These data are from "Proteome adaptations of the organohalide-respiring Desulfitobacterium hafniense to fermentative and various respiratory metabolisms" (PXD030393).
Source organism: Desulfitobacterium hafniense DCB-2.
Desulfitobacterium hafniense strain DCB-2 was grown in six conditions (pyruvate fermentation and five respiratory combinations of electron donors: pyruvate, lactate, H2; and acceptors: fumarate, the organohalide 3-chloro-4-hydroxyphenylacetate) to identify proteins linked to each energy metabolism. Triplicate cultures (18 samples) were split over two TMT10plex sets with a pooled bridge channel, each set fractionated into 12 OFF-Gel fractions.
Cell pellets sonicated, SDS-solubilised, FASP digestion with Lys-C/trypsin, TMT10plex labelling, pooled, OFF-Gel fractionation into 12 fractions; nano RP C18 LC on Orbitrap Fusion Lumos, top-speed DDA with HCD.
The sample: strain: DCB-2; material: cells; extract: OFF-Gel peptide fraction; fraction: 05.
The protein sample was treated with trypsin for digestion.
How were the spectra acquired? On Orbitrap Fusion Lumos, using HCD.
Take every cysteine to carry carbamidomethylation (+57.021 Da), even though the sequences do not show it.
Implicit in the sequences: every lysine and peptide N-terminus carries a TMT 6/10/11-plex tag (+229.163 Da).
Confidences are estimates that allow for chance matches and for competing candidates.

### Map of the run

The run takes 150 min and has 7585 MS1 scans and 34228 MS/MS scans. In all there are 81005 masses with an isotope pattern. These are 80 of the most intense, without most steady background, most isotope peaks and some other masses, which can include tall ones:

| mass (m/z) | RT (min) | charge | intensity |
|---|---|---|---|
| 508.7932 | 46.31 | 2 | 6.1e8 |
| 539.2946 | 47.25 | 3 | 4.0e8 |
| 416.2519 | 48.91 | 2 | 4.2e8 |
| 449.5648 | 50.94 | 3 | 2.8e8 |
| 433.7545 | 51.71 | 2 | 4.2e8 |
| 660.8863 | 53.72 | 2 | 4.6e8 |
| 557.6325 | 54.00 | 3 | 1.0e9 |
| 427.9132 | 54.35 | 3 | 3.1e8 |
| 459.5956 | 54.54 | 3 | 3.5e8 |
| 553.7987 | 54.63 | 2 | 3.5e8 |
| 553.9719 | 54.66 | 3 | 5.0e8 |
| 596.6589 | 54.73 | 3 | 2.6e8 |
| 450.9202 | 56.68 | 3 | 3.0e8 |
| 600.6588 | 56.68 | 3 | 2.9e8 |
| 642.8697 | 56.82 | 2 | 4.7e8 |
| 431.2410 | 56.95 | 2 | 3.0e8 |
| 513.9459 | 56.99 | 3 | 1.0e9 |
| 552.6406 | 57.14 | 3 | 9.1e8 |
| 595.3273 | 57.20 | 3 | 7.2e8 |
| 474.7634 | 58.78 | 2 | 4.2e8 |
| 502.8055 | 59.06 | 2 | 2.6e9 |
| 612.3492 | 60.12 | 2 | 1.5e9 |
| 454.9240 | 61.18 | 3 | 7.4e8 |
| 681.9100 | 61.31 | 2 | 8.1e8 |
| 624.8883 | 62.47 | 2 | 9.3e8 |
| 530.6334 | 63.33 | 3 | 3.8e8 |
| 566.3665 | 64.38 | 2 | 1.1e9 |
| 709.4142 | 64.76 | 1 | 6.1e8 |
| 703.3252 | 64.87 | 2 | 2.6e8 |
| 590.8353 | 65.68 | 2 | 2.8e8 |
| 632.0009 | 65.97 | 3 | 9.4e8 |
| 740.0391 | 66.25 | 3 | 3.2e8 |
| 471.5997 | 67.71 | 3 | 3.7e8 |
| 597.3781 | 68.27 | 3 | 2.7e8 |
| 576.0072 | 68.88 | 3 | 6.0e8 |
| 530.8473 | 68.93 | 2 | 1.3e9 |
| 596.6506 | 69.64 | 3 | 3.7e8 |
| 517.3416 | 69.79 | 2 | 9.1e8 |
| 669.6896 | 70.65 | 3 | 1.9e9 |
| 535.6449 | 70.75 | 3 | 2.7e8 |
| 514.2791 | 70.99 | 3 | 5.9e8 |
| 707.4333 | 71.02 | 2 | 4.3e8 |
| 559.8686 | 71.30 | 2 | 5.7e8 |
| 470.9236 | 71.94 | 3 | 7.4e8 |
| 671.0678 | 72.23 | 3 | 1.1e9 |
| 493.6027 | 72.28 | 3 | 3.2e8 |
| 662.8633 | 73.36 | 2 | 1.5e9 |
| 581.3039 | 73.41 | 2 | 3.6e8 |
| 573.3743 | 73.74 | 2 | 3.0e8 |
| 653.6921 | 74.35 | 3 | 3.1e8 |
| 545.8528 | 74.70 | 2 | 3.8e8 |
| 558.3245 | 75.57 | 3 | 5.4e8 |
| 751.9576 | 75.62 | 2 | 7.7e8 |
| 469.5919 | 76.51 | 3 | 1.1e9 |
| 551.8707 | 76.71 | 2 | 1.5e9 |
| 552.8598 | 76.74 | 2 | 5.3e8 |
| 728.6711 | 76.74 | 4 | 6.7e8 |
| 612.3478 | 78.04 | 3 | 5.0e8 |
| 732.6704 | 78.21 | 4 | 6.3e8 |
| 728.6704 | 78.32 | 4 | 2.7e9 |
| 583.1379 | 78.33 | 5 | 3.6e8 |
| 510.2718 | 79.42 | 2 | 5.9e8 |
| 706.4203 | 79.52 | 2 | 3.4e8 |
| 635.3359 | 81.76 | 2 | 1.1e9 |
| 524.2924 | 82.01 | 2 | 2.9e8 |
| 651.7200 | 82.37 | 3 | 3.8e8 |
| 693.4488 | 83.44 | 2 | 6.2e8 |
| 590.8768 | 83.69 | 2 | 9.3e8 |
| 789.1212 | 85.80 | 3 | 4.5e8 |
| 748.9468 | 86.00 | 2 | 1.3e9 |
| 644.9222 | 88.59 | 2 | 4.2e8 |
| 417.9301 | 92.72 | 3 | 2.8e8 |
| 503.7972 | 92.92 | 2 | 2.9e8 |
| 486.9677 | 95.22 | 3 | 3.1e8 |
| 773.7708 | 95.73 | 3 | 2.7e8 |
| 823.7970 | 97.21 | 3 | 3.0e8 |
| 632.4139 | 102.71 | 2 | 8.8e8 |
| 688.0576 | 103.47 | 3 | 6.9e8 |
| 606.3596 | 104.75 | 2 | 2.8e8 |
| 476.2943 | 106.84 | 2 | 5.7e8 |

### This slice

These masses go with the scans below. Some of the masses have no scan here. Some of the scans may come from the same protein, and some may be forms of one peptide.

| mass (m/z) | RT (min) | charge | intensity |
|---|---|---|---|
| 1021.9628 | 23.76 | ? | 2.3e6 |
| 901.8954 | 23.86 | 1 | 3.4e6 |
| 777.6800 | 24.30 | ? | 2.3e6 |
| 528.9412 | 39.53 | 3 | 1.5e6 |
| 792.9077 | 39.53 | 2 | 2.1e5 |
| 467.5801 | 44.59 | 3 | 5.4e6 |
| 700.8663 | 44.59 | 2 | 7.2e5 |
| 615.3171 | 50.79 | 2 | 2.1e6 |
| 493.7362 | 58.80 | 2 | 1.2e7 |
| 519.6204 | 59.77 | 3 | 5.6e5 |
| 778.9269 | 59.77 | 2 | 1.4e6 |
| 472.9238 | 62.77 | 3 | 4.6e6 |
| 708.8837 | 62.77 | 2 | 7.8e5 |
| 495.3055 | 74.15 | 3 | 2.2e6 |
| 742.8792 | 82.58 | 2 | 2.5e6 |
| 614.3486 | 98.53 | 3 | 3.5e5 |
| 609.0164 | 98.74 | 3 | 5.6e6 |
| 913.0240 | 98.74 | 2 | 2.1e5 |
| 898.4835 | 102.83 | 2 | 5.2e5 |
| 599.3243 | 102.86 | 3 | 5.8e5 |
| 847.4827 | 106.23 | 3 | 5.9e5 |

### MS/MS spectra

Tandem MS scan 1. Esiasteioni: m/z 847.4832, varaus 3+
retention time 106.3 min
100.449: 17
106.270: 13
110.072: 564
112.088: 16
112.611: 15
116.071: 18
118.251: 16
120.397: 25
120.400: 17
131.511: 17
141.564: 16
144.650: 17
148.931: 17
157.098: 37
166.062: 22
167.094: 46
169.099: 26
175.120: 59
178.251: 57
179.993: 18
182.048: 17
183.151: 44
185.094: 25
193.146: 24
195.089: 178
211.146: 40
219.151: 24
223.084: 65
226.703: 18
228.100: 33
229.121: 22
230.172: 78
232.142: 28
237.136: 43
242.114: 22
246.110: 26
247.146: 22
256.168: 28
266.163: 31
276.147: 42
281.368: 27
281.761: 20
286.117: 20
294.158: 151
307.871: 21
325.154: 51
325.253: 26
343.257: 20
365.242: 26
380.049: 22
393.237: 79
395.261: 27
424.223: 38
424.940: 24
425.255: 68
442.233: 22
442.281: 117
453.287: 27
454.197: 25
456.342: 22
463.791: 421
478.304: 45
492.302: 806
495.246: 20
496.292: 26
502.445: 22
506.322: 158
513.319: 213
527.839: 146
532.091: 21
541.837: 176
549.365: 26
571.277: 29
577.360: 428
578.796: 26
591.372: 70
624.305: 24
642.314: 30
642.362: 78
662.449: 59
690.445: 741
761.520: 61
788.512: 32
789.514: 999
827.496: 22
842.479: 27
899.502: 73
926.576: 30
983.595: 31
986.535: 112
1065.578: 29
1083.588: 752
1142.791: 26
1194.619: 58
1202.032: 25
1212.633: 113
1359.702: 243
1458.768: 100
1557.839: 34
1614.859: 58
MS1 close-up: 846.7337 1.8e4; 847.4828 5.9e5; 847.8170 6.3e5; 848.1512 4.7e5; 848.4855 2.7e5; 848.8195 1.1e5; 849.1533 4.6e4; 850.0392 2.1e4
Interpreted peaks: 175.12 y1+ | 232.14 y2+ | 442.28 y4+ | 513.32 y5+ | 642.36 y6+ | 842.48 y8+ | 899.50 y9+ | 986.54 y10+ | 1083.59 y11+ | 1212.63 y12+ | 1359.70 y13+ | 1458.77 y14+ | 1557.84 y15+ | 1614.86 y16+ | 393.24 b1+ | 506.32 b2+ | 577.36 b3+ | 690.45 b4+ | 789.51 b5+ | 926.58 b6+ | 463.79 b6++ | 983.60 b7+ | 492.30 b7++ | 541.84 b8++ | 591.37 b9++ | 425.26 y4-NH3+ | 496.29 y5-NH3+ | 1065.58 y11-H2O+ | 1194.62 y12-H2O+ | 365.24 a1+ | 549.37 a3+ | 662.45 a4+ | 761.52 a5+ | 157.10 int. GV | 167.09 int. HG-CO | 169.10 int. AP | 183.15 int. PI-CO | 185.09 int. PS | 195.09 int. HG | 211.15 int. PI | 219.15 int. VF-CO | 228.10 int. SGT-H2O | 229.12 int. VE | 237.14 int. VH | 242.11 int. PSG | 246.11 int. SGT | 247.15 int. VF | 256.17 int. GVV | 294.16 int. VHG | 442.23 int. PSGTV | 571.28 int. PSGTVE | 110.07 imm(H) | 112.09 imm(R-NH3) | 230.17 intact tag
Call: YLAIVHGVVFEPSGTVEAPIGR - 0.99
Source protein: Pseudouridine synthase (Dhaf_4022, B8FT16)

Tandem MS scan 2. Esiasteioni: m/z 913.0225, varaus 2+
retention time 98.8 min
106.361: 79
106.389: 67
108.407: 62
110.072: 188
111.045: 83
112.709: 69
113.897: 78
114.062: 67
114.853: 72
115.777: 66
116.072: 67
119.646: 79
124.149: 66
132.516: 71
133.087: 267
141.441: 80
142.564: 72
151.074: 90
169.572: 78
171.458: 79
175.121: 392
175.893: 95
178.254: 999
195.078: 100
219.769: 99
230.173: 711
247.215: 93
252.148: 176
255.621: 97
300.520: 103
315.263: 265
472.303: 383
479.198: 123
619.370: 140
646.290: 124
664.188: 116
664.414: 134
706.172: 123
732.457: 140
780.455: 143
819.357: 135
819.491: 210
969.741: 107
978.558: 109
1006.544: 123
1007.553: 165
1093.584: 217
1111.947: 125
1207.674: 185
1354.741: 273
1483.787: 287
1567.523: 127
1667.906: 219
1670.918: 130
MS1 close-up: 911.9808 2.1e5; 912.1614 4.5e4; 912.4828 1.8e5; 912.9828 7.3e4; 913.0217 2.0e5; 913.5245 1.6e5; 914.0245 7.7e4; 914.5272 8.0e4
Interpreted peaks: 175.12 y1+ | 780.46 y6+ | 1006.54 y8+ | 1093.58 y9+ | 472.30 b2+ | 619.37 b3+ | 732.46 b4+ | 819.49 b5+ | 315.26 a1+ | 110.07 imm(H) | 230.17 intact tag
Call: IEFLSPENLQIHR - 0.99
Source protein: Uncharacterized protein (Dhaf_3409, B8FPJ5)

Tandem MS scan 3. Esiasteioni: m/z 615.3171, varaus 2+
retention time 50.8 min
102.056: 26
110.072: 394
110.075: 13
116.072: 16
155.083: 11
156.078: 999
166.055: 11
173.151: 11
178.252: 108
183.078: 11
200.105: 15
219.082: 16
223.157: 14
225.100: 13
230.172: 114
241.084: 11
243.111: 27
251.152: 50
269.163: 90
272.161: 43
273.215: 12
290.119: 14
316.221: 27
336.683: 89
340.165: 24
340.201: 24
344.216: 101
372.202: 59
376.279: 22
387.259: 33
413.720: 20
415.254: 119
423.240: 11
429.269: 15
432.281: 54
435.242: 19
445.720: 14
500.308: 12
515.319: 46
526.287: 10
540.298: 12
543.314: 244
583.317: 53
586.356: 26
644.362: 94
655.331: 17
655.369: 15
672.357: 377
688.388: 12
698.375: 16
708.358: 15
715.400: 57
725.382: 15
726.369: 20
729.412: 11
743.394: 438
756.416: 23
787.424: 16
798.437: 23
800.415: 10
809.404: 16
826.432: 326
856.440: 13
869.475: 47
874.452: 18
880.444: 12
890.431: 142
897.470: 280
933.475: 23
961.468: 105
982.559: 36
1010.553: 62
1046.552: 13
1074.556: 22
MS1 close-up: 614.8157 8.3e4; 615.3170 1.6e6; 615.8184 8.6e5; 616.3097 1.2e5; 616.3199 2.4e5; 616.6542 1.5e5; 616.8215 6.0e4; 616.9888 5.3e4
Interpreted peaks: 156.08 y1+ | 269.16 y2+ | 340.20 y3+ | 344.22 b1+ | 415.25 b2+ | 543.31 b3+ | 672.36 b4+ | 743.39 b5+ | 890.43 b6+ | 961.47 b7+ | 1074.56 b8+ | 251.15 y2-H2O+ | 423.24 y4-CH4SO+ | 526.29 b3-NH3+ | 655.33 b4-NH3+ | 725.38 b5-H2O+ | 726.37 b5-NH3+ | 826.43 b6-CH4SO+ | 897.47 b7-CH4SO+ | 1010.55 b8-CH4SO+ | 316.22 a1+ | 387.26 a2+ | 515.32 a3+ | 644.36 a4+ | 715.40 a5+ | 933.48 a7+ | 583.32 precursor-CH4SO++ | 200.11 int. AQ | 219.08 int. AM(ox) | 290.12 int. AM(ox)A | 102.06 imm(E) | 110.07 imm(H) | 230.17 intact tag
Call: NAQEAM(ox)ALH - 0.99
Source protein: HicB-like antitoxin of toxin-antitoxin system domain-containing protein (Dhaf_1450, B8FNX8)

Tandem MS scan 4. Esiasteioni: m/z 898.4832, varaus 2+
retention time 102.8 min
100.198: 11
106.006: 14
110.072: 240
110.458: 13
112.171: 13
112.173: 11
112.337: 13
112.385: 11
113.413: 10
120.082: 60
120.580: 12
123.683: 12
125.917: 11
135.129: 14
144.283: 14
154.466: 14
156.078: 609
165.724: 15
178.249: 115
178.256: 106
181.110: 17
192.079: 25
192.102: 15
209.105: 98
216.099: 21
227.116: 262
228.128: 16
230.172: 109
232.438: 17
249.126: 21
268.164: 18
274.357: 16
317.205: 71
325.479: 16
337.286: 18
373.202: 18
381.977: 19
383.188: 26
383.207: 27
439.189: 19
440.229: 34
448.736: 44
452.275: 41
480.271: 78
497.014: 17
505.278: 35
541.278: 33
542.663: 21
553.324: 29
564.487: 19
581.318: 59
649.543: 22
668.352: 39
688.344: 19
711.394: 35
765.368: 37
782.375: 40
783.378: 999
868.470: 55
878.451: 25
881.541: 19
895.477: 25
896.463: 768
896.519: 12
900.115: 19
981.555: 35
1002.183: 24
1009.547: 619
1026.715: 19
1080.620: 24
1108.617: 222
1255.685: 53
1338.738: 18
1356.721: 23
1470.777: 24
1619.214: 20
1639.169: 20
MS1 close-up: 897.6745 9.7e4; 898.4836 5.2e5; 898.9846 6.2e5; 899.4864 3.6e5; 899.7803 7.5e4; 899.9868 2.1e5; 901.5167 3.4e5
Interpreted peaks: 156.08 y1+ | 227.12 y2+ | 383.21 y4+ | 440.23 y5+ | 541.28 y6+ | 688.34 y7+ | 317.21 b1+ | 480.27 b2+ | 581.32 b3+ | 668.35 b4+ | 783.38 b5+ | 896.46 b6+ | 1009.55 b7+ | 1108.62 b8+ | 1255.69 b9+ | 1470.78 b12+ | 209.11 y2-H2O+ | 765.37 b5-H2O+ | 878.45 b6-H2O+ | 452.28 a2+ | 553.32 a3+ | 868.47 a6+ | 981.56 a7+ | 1080.62 a8+ | 216.10 int. TGG | 249.13 int. FT | 110.07 imm(H) | 120.08 imm(F) | 230.17 intact tag
Call: SYTSDIIVFTGGVAH - 0.99
Source protein: CoA-substrate-specific enzyme activase (Dhaf_4398, B8FVK1)

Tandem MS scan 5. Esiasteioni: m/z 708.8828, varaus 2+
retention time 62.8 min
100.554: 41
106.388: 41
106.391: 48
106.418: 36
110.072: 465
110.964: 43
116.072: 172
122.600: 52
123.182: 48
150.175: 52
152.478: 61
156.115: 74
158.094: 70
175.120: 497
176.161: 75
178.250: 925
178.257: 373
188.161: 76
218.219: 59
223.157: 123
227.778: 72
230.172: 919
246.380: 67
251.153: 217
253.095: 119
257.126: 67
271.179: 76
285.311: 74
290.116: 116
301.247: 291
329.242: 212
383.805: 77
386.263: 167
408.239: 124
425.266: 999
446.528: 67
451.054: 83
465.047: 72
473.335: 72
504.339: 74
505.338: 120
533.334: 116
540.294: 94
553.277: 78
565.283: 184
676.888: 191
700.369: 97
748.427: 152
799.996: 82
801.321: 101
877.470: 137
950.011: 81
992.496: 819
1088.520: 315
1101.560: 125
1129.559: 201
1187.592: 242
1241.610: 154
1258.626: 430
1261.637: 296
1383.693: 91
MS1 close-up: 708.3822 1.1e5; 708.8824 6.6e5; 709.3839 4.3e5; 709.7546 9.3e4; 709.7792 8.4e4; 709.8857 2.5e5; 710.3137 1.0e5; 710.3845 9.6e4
Interpreted peaks: 175.12 y1+ | 425.27 y3+ | 540.29 y4+ | 1088.52 y9+ | 329.24 b1+ | 386.26 b2+ | 533.33 b3+ | 748.43 b5+ | 877.47 b6+ | 992.50 b7+ | 1129.56 b8+ | 565.28 b8++ | 158.09 y1-NH3+ | 271.18 y2-NH3+ | 408.24 y3-NH3+ | 301.25 a1+ | 505.34 a3+ | 1101.56 a8+ | 700.37 precursor-NH3++ | 223.16 int. HI-CO | 251.15 int. HI | 253.10 int. DH | 110.07 imm(H) | 230.17 intact tag
Call: VGFSQEDHIR - 0.99
Source protein: CRISPR-associated helicase Cas3 (Dhaf_3933, B8FSG0)

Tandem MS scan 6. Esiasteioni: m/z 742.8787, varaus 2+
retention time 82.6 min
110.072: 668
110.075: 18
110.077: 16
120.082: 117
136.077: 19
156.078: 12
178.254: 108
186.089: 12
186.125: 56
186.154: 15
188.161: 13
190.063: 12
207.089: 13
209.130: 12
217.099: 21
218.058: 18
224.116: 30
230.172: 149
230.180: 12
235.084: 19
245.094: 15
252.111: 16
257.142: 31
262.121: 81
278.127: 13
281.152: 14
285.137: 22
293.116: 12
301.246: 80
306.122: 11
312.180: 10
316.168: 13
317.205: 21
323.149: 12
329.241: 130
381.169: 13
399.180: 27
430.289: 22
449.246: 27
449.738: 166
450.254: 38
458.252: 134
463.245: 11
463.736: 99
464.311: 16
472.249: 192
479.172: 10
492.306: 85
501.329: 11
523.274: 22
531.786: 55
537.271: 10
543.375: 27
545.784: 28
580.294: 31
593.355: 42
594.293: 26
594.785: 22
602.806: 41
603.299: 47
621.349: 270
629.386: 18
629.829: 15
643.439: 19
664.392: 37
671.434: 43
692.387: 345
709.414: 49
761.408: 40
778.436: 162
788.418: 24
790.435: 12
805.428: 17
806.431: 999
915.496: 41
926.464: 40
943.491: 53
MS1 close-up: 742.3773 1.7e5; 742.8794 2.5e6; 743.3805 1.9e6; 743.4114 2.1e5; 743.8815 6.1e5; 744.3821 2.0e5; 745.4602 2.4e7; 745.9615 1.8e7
Interpreted peaks: 281.15 y2+ | 329.24 b1+ | 492.31 b2+ | 621.35 b3+ | 692.39 b4+ | 806.43 b5+ | 943.49 b6+ | 472.25 b6++ | 545.78 b7++ | 602.81 b8++ | 788.42 b5-H2O+ | 926.46 b6-NH3+ | 463.25 b6-H2O++ | 463.74 b6-NH3++ | 537.27 b7-NH3++ | 594.29 b8-NH3++ | 301.25 a1+ | 464.31 a2+ | 593.36 a3+ | 664.39 a4+ | 778.44 a5+ | 915.50 a6+ | 186.09 int. AN | 224.12 int. NH-CO | 252.11 int. NH | 257.14 int. HF-CO | 262.12 int. FN | 285.14 int. HF | 293.12 int. YE | 323.15 int. ANH | 399.18 int. NHF | 110.07 imm(H) | 120.08 imm(F) | 136.08 imm(Y) | 230.17 intact tag
Call: VYEANHFNVY - 0.99
Source protein: GCN5-related N-acetyltransferase (Dhaf_3210, B8G1H7)

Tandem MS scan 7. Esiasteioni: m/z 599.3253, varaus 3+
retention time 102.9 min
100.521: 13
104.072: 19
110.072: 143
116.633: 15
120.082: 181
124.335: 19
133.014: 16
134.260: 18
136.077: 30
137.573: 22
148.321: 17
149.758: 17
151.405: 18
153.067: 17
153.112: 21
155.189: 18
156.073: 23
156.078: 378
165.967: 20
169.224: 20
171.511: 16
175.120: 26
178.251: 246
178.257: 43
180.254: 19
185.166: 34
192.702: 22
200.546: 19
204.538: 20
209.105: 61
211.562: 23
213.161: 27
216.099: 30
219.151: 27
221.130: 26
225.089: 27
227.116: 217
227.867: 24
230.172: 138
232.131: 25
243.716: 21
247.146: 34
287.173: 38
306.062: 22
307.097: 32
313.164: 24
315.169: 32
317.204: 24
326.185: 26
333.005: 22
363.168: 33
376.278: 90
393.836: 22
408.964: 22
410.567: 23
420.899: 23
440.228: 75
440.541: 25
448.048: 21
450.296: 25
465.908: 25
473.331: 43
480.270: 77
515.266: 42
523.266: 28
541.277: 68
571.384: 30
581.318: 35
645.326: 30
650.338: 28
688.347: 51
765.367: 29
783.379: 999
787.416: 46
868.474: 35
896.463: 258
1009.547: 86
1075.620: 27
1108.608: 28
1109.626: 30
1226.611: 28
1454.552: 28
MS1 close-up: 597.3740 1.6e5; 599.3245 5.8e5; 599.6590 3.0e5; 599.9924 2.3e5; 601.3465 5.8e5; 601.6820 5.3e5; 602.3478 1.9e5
Same neutral mass as scan 4, at another charge and at about the same time. The peaks in common include that scan's b6+, b7+, b8+, y1+, y2+, y5+, y6+ and y7+.
Interpreted peaks: 156.08 y1+ | 227.12 y2+ | 326.19 y3+ | 440.23 y5+ | 541.28 y6+ | 688.35 y7+ | 787.42 y8+ | 317.20 b1+ | 480.27 b2+ | 581.32 b3+ | 783.38 b5+ | 896.46 b6+ | 1009.55 b7+ | 1108.61 b8+ | 209.11 y2-H2O+ | 523.27 y6-H2O+ | 650.34 b4-H2O+ | 765.37 b5-H2O+ | 868.47 a6+ | 185.17 int. IV-CO | 213.16 int. IV | 216.10 int. TGG | 219.15 int. VF-CO | 247.15 int. VF | 315.17 int. TGGV | 363.17 int. FTGG | 110.07 imm(H) | 120.08 imm(F) | 136.08 imm(Y) | 230.17 intact tag
Call: SYTSDIIVFTGGVAH - 0.99
Source protein: CoA-substrate-specific enzyme activase (Dhaf_4398, B8FVK1)

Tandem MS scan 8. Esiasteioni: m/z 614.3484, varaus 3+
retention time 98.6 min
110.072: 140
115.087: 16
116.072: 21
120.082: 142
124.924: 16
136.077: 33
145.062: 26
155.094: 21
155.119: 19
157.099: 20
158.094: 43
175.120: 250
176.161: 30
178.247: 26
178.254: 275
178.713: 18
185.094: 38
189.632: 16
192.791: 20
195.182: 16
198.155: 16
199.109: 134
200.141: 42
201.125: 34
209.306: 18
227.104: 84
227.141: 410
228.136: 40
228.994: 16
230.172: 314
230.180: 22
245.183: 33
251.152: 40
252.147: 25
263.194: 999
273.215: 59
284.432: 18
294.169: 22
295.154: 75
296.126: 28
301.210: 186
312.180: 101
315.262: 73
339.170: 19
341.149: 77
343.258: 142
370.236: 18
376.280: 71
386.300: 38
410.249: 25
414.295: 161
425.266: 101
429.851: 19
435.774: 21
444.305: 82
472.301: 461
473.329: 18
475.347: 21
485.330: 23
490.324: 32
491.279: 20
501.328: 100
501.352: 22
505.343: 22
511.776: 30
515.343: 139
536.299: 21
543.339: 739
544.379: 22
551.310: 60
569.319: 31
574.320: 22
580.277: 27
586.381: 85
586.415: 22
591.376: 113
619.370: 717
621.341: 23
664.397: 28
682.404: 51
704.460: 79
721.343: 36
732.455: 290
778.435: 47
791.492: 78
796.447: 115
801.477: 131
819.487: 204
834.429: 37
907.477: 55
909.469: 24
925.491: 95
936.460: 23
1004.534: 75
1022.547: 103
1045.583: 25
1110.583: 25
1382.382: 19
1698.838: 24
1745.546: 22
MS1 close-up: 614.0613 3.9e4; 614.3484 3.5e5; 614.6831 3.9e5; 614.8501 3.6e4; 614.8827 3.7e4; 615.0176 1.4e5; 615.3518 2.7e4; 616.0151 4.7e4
Interpreted peaks: no ion series assigned
Call: no peptide assigned

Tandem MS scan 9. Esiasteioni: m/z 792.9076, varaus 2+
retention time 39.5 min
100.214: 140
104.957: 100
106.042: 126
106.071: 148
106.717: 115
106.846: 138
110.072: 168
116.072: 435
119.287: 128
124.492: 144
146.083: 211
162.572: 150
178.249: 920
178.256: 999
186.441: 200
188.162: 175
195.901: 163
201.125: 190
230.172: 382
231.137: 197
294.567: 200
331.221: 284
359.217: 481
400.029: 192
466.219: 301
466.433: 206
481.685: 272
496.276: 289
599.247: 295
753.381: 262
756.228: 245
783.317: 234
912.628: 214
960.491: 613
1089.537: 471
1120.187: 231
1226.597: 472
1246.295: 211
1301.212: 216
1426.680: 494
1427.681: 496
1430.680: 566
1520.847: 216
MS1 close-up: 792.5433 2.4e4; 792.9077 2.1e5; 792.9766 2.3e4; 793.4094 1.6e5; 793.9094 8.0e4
Interpreted peaks: 960.49 y9+ | 1089.54 y10+ | 1226.60 y11+ | 359.22 b1+ | 496.28 b2+ | 753.38 b4+ | 331.22 a1+ | 110.07 imm(H) | 230.17 intact tag
Call: EHEQGSTQNLGR - 0.90
Source protein: Coproporphyrinogen dehydrogenase (Dhaf_3606, B8FQT6)

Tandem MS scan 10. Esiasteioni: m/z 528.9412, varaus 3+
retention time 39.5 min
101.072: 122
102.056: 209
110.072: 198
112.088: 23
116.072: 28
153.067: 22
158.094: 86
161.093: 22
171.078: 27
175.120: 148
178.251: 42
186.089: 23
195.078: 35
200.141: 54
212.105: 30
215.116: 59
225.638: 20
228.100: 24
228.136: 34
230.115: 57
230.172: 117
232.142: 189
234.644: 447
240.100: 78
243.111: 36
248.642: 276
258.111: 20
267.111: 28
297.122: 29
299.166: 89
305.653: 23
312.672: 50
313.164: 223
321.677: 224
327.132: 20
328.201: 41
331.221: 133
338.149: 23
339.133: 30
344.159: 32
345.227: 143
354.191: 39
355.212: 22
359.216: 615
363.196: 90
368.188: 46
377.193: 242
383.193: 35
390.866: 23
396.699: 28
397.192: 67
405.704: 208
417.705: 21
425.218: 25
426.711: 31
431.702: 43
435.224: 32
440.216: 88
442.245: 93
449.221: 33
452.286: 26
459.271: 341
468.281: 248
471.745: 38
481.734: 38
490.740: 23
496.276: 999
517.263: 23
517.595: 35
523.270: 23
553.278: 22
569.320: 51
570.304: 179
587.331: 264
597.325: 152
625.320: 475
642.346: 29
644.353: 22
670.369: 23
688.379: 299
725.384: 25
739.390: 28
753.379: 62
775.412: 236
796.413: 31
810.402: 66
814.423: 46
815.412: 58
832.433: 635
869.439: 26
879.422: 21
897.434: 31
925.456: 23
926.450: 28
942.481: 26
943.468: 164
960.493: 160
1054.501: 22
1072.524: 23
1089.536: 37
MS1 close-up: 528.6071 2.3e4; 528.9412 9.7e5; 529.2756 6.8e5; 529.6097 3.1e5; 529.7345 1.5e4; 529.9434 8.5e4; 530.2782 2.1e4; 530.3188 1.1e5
Same neutral mass as scan 9, at another charge and at about the same time. The peaks in common include that scan's b1+, b2+, b4+, y9+ and y10+.
Interpreted peaks: 175.12 y1+ | 232.14 y2+ | 345.23 y3+ | 459.27 y4+ | 587.33 y5+ | 688.38 y6+ | 775.41 y7+ | 832.43 y8+ | 960.49 y9+ | 1089.54 y10+ | 359.22 b1+ | 496.28 b2+ | 248.64 b2++ | 625.32 b3+ | 313.16 b3++ | 753.38 b4+ | 377.19 b4++ | 810.40 b5+ | 405.70 b5++ | 897.43 b6+ | 449.22 b6++ | 158.09 y1-NH3+ | 215.12 y2-NH3+ | 328.20 y3-NH3+ | 442.25 y4-NH3+ | 570.30 y5-NH3+ | 670.37 y6-H2O+ | 814.42 y8-H2O+ | 815.41 y8-NH3+ | 942.48 y9-H2O+ | 943.47 y9-NH3+ | 471.75 y9-H2O++ | 368.19 b4-H2O++ | 396.70 b5-H2O++ | 397.19 b5-NH3++ | 879.42 b6-H2O+ | 440.22 b6-H2O++ | 490.74 b7-H2O++ | 331.22 a1+ | 468.28 a2+ | 597.33 a3+ | 725.38 a4+ | 869.44 a6+ | 523.27 precursor-NH3+++ | 186.09 int. QG | 200.14 int. NL-CO | 212.11 int. TQ-H2O | 228.14 int. NL | 230.12 int. TQ | 240.10 int. EQ-H2O | 243.11 int. QN | 258.11 int. EQ | 267.11 int. HE | 344.16 int. TQN | 101.07 imm(Q) | 102.06 imm(E) | 110.07 imm(H) | 112.09 imm(R-NH3) | 230.17 intact tag
Call: EHEQGSTQNLGR - 0.99
Source protein: Coproporphyrinogen dehydrogenase (Dhaf_3606, B8FQT6)

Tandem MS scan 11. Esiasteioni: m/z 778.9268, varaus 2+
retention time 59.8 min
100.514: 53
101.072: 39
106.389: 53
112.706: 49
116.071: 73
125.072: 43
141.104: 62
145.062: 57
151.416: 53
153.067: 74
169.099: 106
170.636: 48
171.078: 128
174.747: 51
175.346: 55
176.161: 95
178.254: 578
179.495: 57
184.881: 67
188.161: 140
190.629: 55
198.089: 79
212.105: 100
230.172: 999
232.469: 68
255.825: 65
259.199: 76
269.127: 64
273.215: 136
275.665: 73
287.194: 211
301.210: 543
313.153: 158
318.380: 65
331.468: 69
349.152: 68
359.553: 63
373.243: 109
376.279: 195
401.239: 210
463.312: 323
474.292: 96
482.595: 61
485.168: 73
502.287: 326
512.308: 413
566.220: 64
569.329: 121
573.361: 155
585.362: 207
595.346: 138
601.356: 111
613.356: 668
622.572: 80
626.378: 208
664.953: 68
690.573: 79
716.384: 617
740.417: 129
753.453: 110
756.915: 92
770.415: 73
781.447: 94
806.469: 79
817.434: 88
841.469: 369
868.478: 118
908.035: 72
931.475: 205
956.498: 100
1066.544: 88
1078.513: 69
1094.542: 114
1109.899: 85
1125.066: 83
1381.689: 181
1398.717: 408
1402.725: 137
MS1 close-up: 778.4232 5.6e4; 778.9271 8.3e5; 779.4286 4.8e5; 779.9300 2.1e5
Interpreted peaks: 376.28 y1+ | 463.31 y2+ | 626.38 y3+ | 740.42 y4+ | 841.47 y5+ | 956.50 y6+ | 287.19 b1+ | 401.24 b2+ | 502.29 b3+ | 601.36 b4+ | 716.38 b5+ | 817.43 b6+ | 931.48 b7+ | 1094.54 b8+ | 259.20 a1+ | 373.24 a2+ | 474.29 a3+ | 573.36 a4+ | 1066.54 a8+ | 770.42 precursor-NH3++ | 230.17 intact tag
Call: GNTVDTNYSK - 0.99
Source protein: Flagellar hook capping protein (Dhaf_4125, B8FTP2)

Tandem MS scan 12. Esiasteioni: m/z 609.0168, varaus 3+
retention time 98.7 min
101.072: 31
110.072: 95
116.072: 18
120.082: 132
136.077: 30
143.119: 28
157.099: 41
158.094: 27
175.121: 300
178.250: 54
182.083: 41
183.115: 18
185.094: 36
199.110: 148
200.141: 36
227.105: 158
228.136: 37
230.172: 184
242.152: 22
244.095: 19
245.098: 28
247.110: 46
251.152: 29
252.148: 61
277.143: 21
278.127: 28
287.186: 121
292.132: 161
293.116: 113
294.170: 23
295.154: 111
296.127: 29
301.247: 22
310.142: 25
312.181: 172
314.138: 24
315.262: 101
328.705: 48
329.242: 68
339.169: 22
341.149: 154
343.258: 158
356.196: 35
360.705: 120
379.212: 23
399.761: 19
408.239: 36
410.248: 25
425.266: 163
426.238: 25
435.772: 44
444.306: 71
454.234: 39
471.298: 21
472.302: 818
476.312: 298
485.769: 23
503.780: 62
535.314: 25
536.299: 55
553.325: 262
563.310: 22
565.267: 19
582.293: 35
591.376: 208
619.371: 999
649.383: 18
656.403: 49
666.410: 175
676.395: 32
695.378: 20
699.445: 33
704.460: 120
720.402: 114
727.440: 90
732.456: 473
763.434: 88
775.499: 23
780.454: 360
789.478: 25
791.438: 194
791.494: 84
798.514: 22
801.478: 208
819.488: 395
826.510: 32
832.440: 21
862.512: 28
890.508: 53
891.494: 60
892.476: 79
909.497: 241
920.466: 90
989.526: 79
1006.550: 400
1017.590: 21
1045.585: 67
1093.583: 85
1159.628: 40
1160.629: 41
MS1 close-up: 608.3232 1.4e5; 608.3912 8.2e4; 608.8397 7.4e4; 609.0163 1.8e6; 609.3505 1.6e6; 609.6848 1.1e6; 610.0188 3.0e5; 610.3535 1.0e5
The same neutral mass as scan 2, in a different charge state and at about the same time. Recurring here: scan 2's b2+, b3+, b4+, b5+, y1+, y6+, y8+ and y9+.
Interpreted peaks: 175.12 y1+ | 312.18 y2+ | 425.27 y3+ | 553.33 y4+ | 666.41 y5+ | 780.45 y6+ | 909.50 y7+ | 1006.55 y8+ | 503.78 y8++ | 1093.58 y9+ | 343.26 b1+ | 472.30 b2+ | 619.37 b3+ | 732.46 b4+ | 819.49 b5+ | 1045.59 b7+ | 1159.63 b8+ | 158.09 y1-NH3+ | 294.17 y2-H2O+ | 295.15 y2-NH3+ | 408.24 y3-NH3+ | 535.31 y4-H2O+ | 536.30 y4-NH3+ | 649.38 y5-NH3+ | 763.43 y6-NH3+ | 891.49 y7-H2O+ | 892.48 y7-NH3+ | 989.53 y8-NH3+ | 801.48 b5-H2O+ | 315.26 a1+ | 444.31 a2+ | 591.38 a3+ | 704.46 a4+ | 791.49 a5+ | 1017.59 a7+ | 157.10 int. SP-CO | 185.09 int. SP | 199.11 int. PE-CO | 200.14 int. NL-CO | 227.11 int. PE | 228.14 int. NL | 242.15 int. LQ | 244.10 int. EN | 251.15 int. IH | 296.13 int. SPE-H2O | 314.14 int. SPE | 341.15 int. PEN | 356.20 int. NLQ | 379.21 int. QIH | 454.23 int. PENL | 582.29 int. PENLQ | 695.38 int. PENLQI | 101.07 imm(Q) | 110.07 imm(H) | 120.08 imm(F) | 230.17 intact tag | 1160.63 b8+ M+1
Call: IEFLSPENLQIHR - 0.99
Source protein: Uncharacterized protein (Dhaf_3409, B8FPJ5)

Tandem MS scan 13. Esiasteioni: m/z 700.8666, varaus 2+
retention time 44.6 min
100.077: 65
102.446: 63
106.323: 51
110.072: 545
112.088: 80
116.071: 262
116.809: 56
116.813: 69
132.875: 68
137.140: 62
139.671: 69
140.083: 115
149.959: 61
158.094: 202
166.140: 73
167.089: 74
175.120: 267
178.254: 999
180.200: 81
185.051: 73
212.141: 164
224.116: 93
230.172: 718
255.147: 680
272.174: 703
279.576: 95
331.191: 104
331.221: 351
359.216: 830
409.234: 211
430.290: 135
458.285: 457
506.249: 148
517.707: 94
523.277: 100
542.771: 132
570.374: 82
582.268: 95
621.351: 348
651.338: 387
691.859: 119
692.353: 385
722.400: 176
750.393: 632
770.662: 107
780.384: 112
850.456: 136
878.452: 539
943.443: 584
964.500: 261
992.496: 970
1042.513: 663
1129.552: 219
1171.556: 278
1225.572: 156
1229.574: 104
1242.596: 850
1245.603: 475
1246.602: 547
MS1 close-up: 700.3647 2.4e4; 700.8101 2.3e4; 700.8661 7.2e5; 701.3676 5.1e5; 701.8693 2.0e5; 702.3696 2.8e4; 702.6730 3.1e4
Interpreted peaks: 175.12 y1+ | 272.17 y2+ | 409.23 y3+ | 523.28 y4+ | 651.34 y5+ | 780.38 y6+ | 943.44 y7+ | 1042.51 y8+ | 359.22 b1+ | 458.29 b2+ | 621.35 b3+ | 750.39 b4+ | 878.45 b5+ | 992.50 b6+ | 1129.55 b7+ | 158.09 y1-NH3+ | 255.15 y2-NH3+ | 506.25 y4-NH3+ | 331.22 a1+ | 430.29 a2+ | 722.40 a4+ | 850.46 a5+ | 964.50 a6+ | 691.86 precursor-H2O++ | 692.35 precursor-NH3++ | 110.07 imm(H) | 112.09 imm(R-NH3) | 230.17 intact tag
Call: EVYEQNHPR - 0.99
Source protein: Tyrosine recombinase XerC (xerC, B8FRH1)

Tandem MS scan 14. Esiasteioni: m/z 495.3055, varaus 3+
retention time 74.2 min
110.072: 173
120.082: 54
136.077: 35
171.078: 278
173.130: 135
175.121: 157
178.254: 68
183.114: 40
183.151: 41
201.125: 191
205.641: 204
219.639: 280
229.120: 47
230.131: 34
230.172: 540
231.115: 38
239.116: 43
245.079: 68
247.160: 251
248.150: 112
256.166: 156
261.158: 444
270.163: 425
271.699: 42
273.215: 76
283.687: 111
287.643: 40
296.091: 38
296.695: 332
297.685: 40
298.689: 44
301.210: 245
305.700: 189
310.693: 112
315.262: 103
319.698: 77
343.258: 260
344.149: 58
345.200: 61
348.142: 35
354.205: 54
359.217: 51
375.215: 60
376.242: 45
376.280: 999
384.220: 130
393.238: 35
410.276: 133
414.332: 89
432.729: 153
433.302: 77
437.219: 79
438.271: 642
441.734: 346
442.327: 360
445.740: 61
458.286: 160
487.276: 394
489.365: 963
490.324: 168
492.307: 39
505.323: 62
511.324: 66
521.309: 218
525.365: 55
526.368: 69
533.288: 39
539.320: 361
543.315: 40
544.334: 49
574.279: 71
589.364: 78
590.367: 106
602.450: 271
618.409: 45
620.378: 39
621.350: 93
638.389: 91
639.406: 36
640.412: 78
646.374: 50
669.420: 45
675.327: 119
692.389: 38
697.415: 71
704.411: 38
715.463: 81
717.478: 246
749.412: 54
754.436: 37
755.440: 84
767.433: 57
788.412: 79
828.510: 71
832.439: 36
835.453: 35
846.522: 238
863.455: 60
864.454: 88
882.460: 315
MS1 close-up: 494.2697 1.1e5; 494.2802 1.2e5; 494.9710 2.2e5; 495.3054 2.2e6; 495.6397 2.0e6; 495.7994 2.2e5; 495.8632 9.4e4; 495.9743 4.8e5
Interpreted peaks: 376.28 y1+ | 489.37 y2+ | 602.45 y3+ | 717.48 y4+ | 846.52 y5+ | 301.21 b1+ | 438.27 b2+ | 219.64 b2++ | 539.32 b3+ | 270.16 b3++ | 638.39 b4+ | 319.70 b4++ | 767.43 b5+ | 384.22 b5++ | 882.46 b6+ | 441.73 b6++ | 828.51 y5-H2O+ | 521.31 b3-H2O+ | 261.16 b3-H2O++ | 620.38 b4-H2O+ | 310.69 b4-H2O++ | 375.22 b5-H2O++ | 864.45 b6-H2O+ | 432.73 b6-H2O++ | 273.22 a1+ | 410.28 a2+ | 511.32 a3+ | 173.13 int. TV-CO | 183.11 int. TV-H2O | 201.13 int. TV | 229.12 int. VE | 239.12 int. HT | 245.08 int. ED | 344.15 int. VED | 110.07 imm(H) | 230.17 intact tag
Call: AHTVEDIIK - 0.99
Source protein: Coproporphyrinogen dehydrogenase (Dhaf_3606, B8FQT6)

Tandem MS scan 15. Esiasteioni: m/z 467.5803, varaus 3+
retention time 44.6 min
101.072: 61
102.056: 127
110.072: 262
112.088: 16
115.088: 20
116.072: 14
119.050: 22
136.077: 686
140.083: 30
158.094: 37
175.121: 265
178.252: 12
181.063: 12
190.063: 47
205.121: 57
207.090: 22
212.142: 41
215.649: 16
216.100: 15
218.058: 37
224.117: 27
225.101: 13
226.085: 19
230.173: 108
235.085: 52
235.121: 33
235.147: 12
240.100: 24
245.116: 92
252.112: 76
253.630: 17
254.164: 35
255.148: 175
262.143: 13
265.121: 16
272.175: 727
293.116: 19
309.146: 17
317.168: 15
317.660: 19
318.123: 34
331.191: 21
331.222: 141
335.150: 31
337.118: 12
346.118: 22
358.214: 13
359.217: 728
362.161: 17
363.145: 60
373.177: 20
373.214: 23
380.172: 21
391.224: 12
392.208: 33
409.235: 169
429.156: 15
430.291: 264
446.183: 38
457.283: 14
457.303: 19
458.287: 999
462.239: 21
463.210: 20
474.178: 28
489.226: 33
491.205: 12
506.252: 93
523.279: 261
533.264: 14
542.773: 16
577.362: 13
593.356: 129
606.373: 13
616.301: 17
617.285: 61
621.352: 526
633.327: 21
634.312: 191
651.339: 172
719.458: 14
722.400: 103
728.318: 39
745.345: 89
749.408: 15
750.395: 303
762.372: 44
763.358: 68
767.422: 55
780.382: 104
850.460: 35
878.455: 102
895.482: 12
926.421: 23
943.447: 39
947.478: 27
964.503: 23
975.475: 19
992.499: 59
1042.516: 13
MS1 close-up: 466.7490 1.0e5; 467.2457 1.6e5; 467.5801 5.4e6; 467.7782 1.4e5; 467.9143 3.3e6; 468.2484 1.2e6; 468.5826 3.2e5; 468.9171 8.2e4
The same neutral mass as scan 13, at another charge and at about the same time. Recurring here: scan 13's y1+, y2+, y3+, y4+, y5+, y6+, y7+ and y8+.
Interpreted peaks: 175.12 y1+ | 272.18 y2+ | 409.24 y3+ | 205.12 y3++ | 523.28 y4+ | 262.14 y4++ | 651.34 y5+ | 780.38 y6+ | 943.45 y7+ | 1042.52 y8+ | 359.22 b1+ | 458.29 b2+ | 621.35 b3+ | 750.40 b4+ | 878.46 b5+ | 992.50 b6+ | 158.09 y1-NH3+ | 254.16 y2-H2O+ | 255.15 y2-NH3+ | 391.22 y3-H2O+ | 392.21 y3-NH3+ | 506.25 y4-NH3+ | 253.63 y4-NH3++ | 634.31 y5-NH3+ | 317.66 y5-NH3++ | 762.37 y6-H2O+ | 763.36 y6-NH3+ | 926.42 y7-NH3+ | 975.48 b6-NH3+ | 331.22 a1+ | 430.29 a2+ | 593.36 a3+ | 722.40 a4+ | 850.46 a5+ | 964.50 a6+ | 224.12 int. NH-CO | 235.12 int. HP | 252.11 int. NH | 265.12 int. YE-CO | 293.12 int. YE | 380.17 int. QNH | 101.07 imm(Q) | 102.06 imm(E) | 110.07 imm(H) | 112.09 imm(R-NH3) | 136.08 imm(Y) | 230.17 intact tag
Call: EVYEQNHPR - 0.99
Source protein: Tyrosine recombinase XerC (xerC, B8FRH1)

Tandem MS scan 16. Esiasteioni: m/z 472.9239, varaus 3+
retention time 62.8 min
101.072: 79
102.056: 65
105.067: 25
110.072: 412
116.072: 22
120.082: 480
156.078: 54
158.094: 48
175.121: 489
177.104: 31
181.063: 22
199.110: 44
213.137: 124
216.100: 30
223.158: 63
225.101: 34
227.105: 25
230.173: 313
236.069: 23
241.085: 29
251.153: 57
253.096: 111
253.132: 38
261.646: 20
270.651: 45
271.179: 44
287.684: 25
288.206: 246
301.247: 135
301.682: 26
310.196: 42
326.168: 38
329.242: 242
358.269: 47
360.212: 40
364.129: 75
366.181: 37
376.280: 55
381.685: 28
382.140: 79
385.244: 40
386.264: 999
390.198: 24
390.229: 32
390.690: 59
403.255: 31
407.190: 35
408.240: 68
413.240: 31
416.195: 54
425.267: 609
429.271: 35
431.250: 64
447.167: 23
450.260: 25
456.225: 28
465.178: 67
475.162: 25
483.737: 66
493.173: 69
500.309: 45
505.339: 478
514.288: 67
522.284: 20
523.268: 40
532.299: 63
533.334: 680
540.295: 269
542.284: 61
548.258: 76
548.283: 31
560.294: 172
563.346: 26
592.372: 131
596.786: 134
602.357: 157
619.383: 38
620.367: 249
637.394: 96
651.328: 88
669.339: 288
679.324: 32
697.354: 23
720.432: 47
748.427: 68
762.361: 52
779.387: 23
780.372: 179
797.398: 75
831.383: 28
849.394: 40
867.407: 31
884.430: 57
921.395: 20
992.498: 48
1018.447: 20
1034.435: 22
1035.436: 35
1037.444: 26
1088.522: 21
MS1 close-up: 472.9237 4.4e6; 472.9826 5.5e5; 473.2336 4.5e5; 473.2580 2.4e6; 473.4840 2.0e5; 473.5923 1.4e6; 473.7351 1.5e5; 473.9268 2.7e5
The same neutral mass as scan 5, at another charge and at about the same time. Shared peaks include that scan's b2+, b3+, b5+, b7+, y1+, y3+, y4+ and y9+.
Interpreted peaks: 175.12 y1+ | 288.21 y2+ | 425.27 y3+ | 213.14 y3++ | 540.30 y4+ | 270.65 y4++ | 669.34 y5+ | 797.40 y6+ | 884.43 y7+ | 1088.52 y9+ | 329.24 b1+ | 386.26 b2+ | 533.33 b3+ | 620.37 b4+ | 748.43 b5+ | 992.50 b7+ | 158.09 y1-NH3+ | 271.18 y2-NH3+ | 408.24 y3-NH3+ | 522.28 y4-H2O+ | 523.27 y4-NH3+ | 261.65 y4-H2O++ | 651.33 y5-H2O+ | 326.17 y5-H2O++ | 779.39 y6-H2O+ | 780.37 y6-NH3+ | 390.20 y6-H2O++ | 390.69 y6-NH3++ | 867.41 y7-NH3+ | 602.36 b4-H2O+ | 301.25 a1+ | 358.27 a2+ | 505.34 a3+ | 592.37 a4+ | 720.43 a5+ | 216.10 int. SQ | 223.16 int. HI-CO | 225.10 int. DH-CO | 251.15 int. HI | 253.10 int. DH | 364.13 int. EDH-H2O | 366.18 int. DHI | 382.14 int. EDH | 101.07 imm(Q) | 102.06 imm(E) | 110.07 imm(H) | 120.08 imm(F) | 230.17 intact tag
Call: VGFSQEDHIR - 0.99
Source protein: CRISPR-associated helicase Cas3 (Dhaf_3933, B8FSG0)

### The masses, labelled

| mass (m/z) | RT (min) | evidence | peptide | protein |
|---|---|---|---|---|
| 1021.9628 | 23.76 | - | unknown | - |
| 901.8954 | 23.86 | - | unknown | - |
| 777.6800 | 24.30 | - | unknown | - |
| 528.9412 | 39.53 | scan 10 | EHEQGSTQNLGR | Coproporphyrinogen dehydrogenase (B8FQT6) |
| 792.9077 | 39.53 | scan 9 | EHEQGSTQNLGR | Coproporphyrinogen dehydrogenase (B8FQT6) |
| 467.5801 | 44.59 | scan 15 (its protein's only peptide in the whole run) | EVYEQNHPR | xerC (rests on one peptide) |
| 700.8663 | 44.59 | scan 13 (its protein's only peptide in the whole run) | EVYEQNHPR | xerC (rests on one peptide) |
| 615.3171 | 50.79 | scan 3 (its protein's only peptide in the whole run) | NAQEAM(ox)ALH | HicB-like antitoxin of toxin-antitoxin system domain-containing protein (B8FNX8) (rests on one peptide) |
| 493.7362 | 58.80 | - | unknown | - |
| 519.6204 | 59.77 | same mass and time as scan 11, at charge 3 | GNTVDTNYSK | Flagellar hook capping protein (B8FTP2) |
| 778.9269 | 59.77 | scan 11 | GNTVDTNYSK | Flagellar hook capping protein (B8FTP2) |
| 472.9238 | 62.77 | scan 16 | VGFSQEDHIR | CRISPR-associated helicase Cas3 (B8FSG0) |
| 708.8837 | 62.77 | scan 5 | VGFSQEDHIR | CRISPR-associated helicase Cas3 (B8FSG0) |
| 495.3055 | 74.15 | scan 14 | AHTVEDIIK | Coproporphyrinogen dehydrogenase (B8FQT6) |
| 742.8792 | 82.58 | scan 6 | VYEANHFNVY | GCN5-related N-acetyltransferase (B8G1H7) |
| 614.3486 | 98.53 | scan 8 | unknown | - |
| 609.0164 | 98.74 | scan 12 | IEFLSPENLQIHR | Uncharacterized protein (B8FPJ5) |
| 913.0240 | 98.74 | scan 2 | IEFLSPENLQIHR | Uncharacterized protein (B8FPJ5) |
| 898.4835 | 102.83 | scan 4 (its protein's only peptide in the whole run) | SYTSDIIVFTGGVAH | CoA-substrate-specific enzyme activase (B8FVK1) (rests on one peptide) |
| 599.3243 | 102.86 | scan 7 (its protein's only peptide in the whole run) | SYTSDIIVFTGGVAH | CoA-substrate-specific enzyme activase (B8FVK1) (rests on one peptide) |
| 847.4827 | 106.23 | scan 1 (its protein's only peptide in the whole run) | YLAIVHGVVFEPSGTVEAPIGR | Pseudouridine synthase (B8FT16) (rests on one peptide) |

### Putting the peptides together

- Scans 9, 10 and 14: 2 peptides of Coproporphyrinogen dehydrogenase (Dhaf_3606, B8FQT6). These scans cover residues 327-335 and 392-403 of its 518 residues.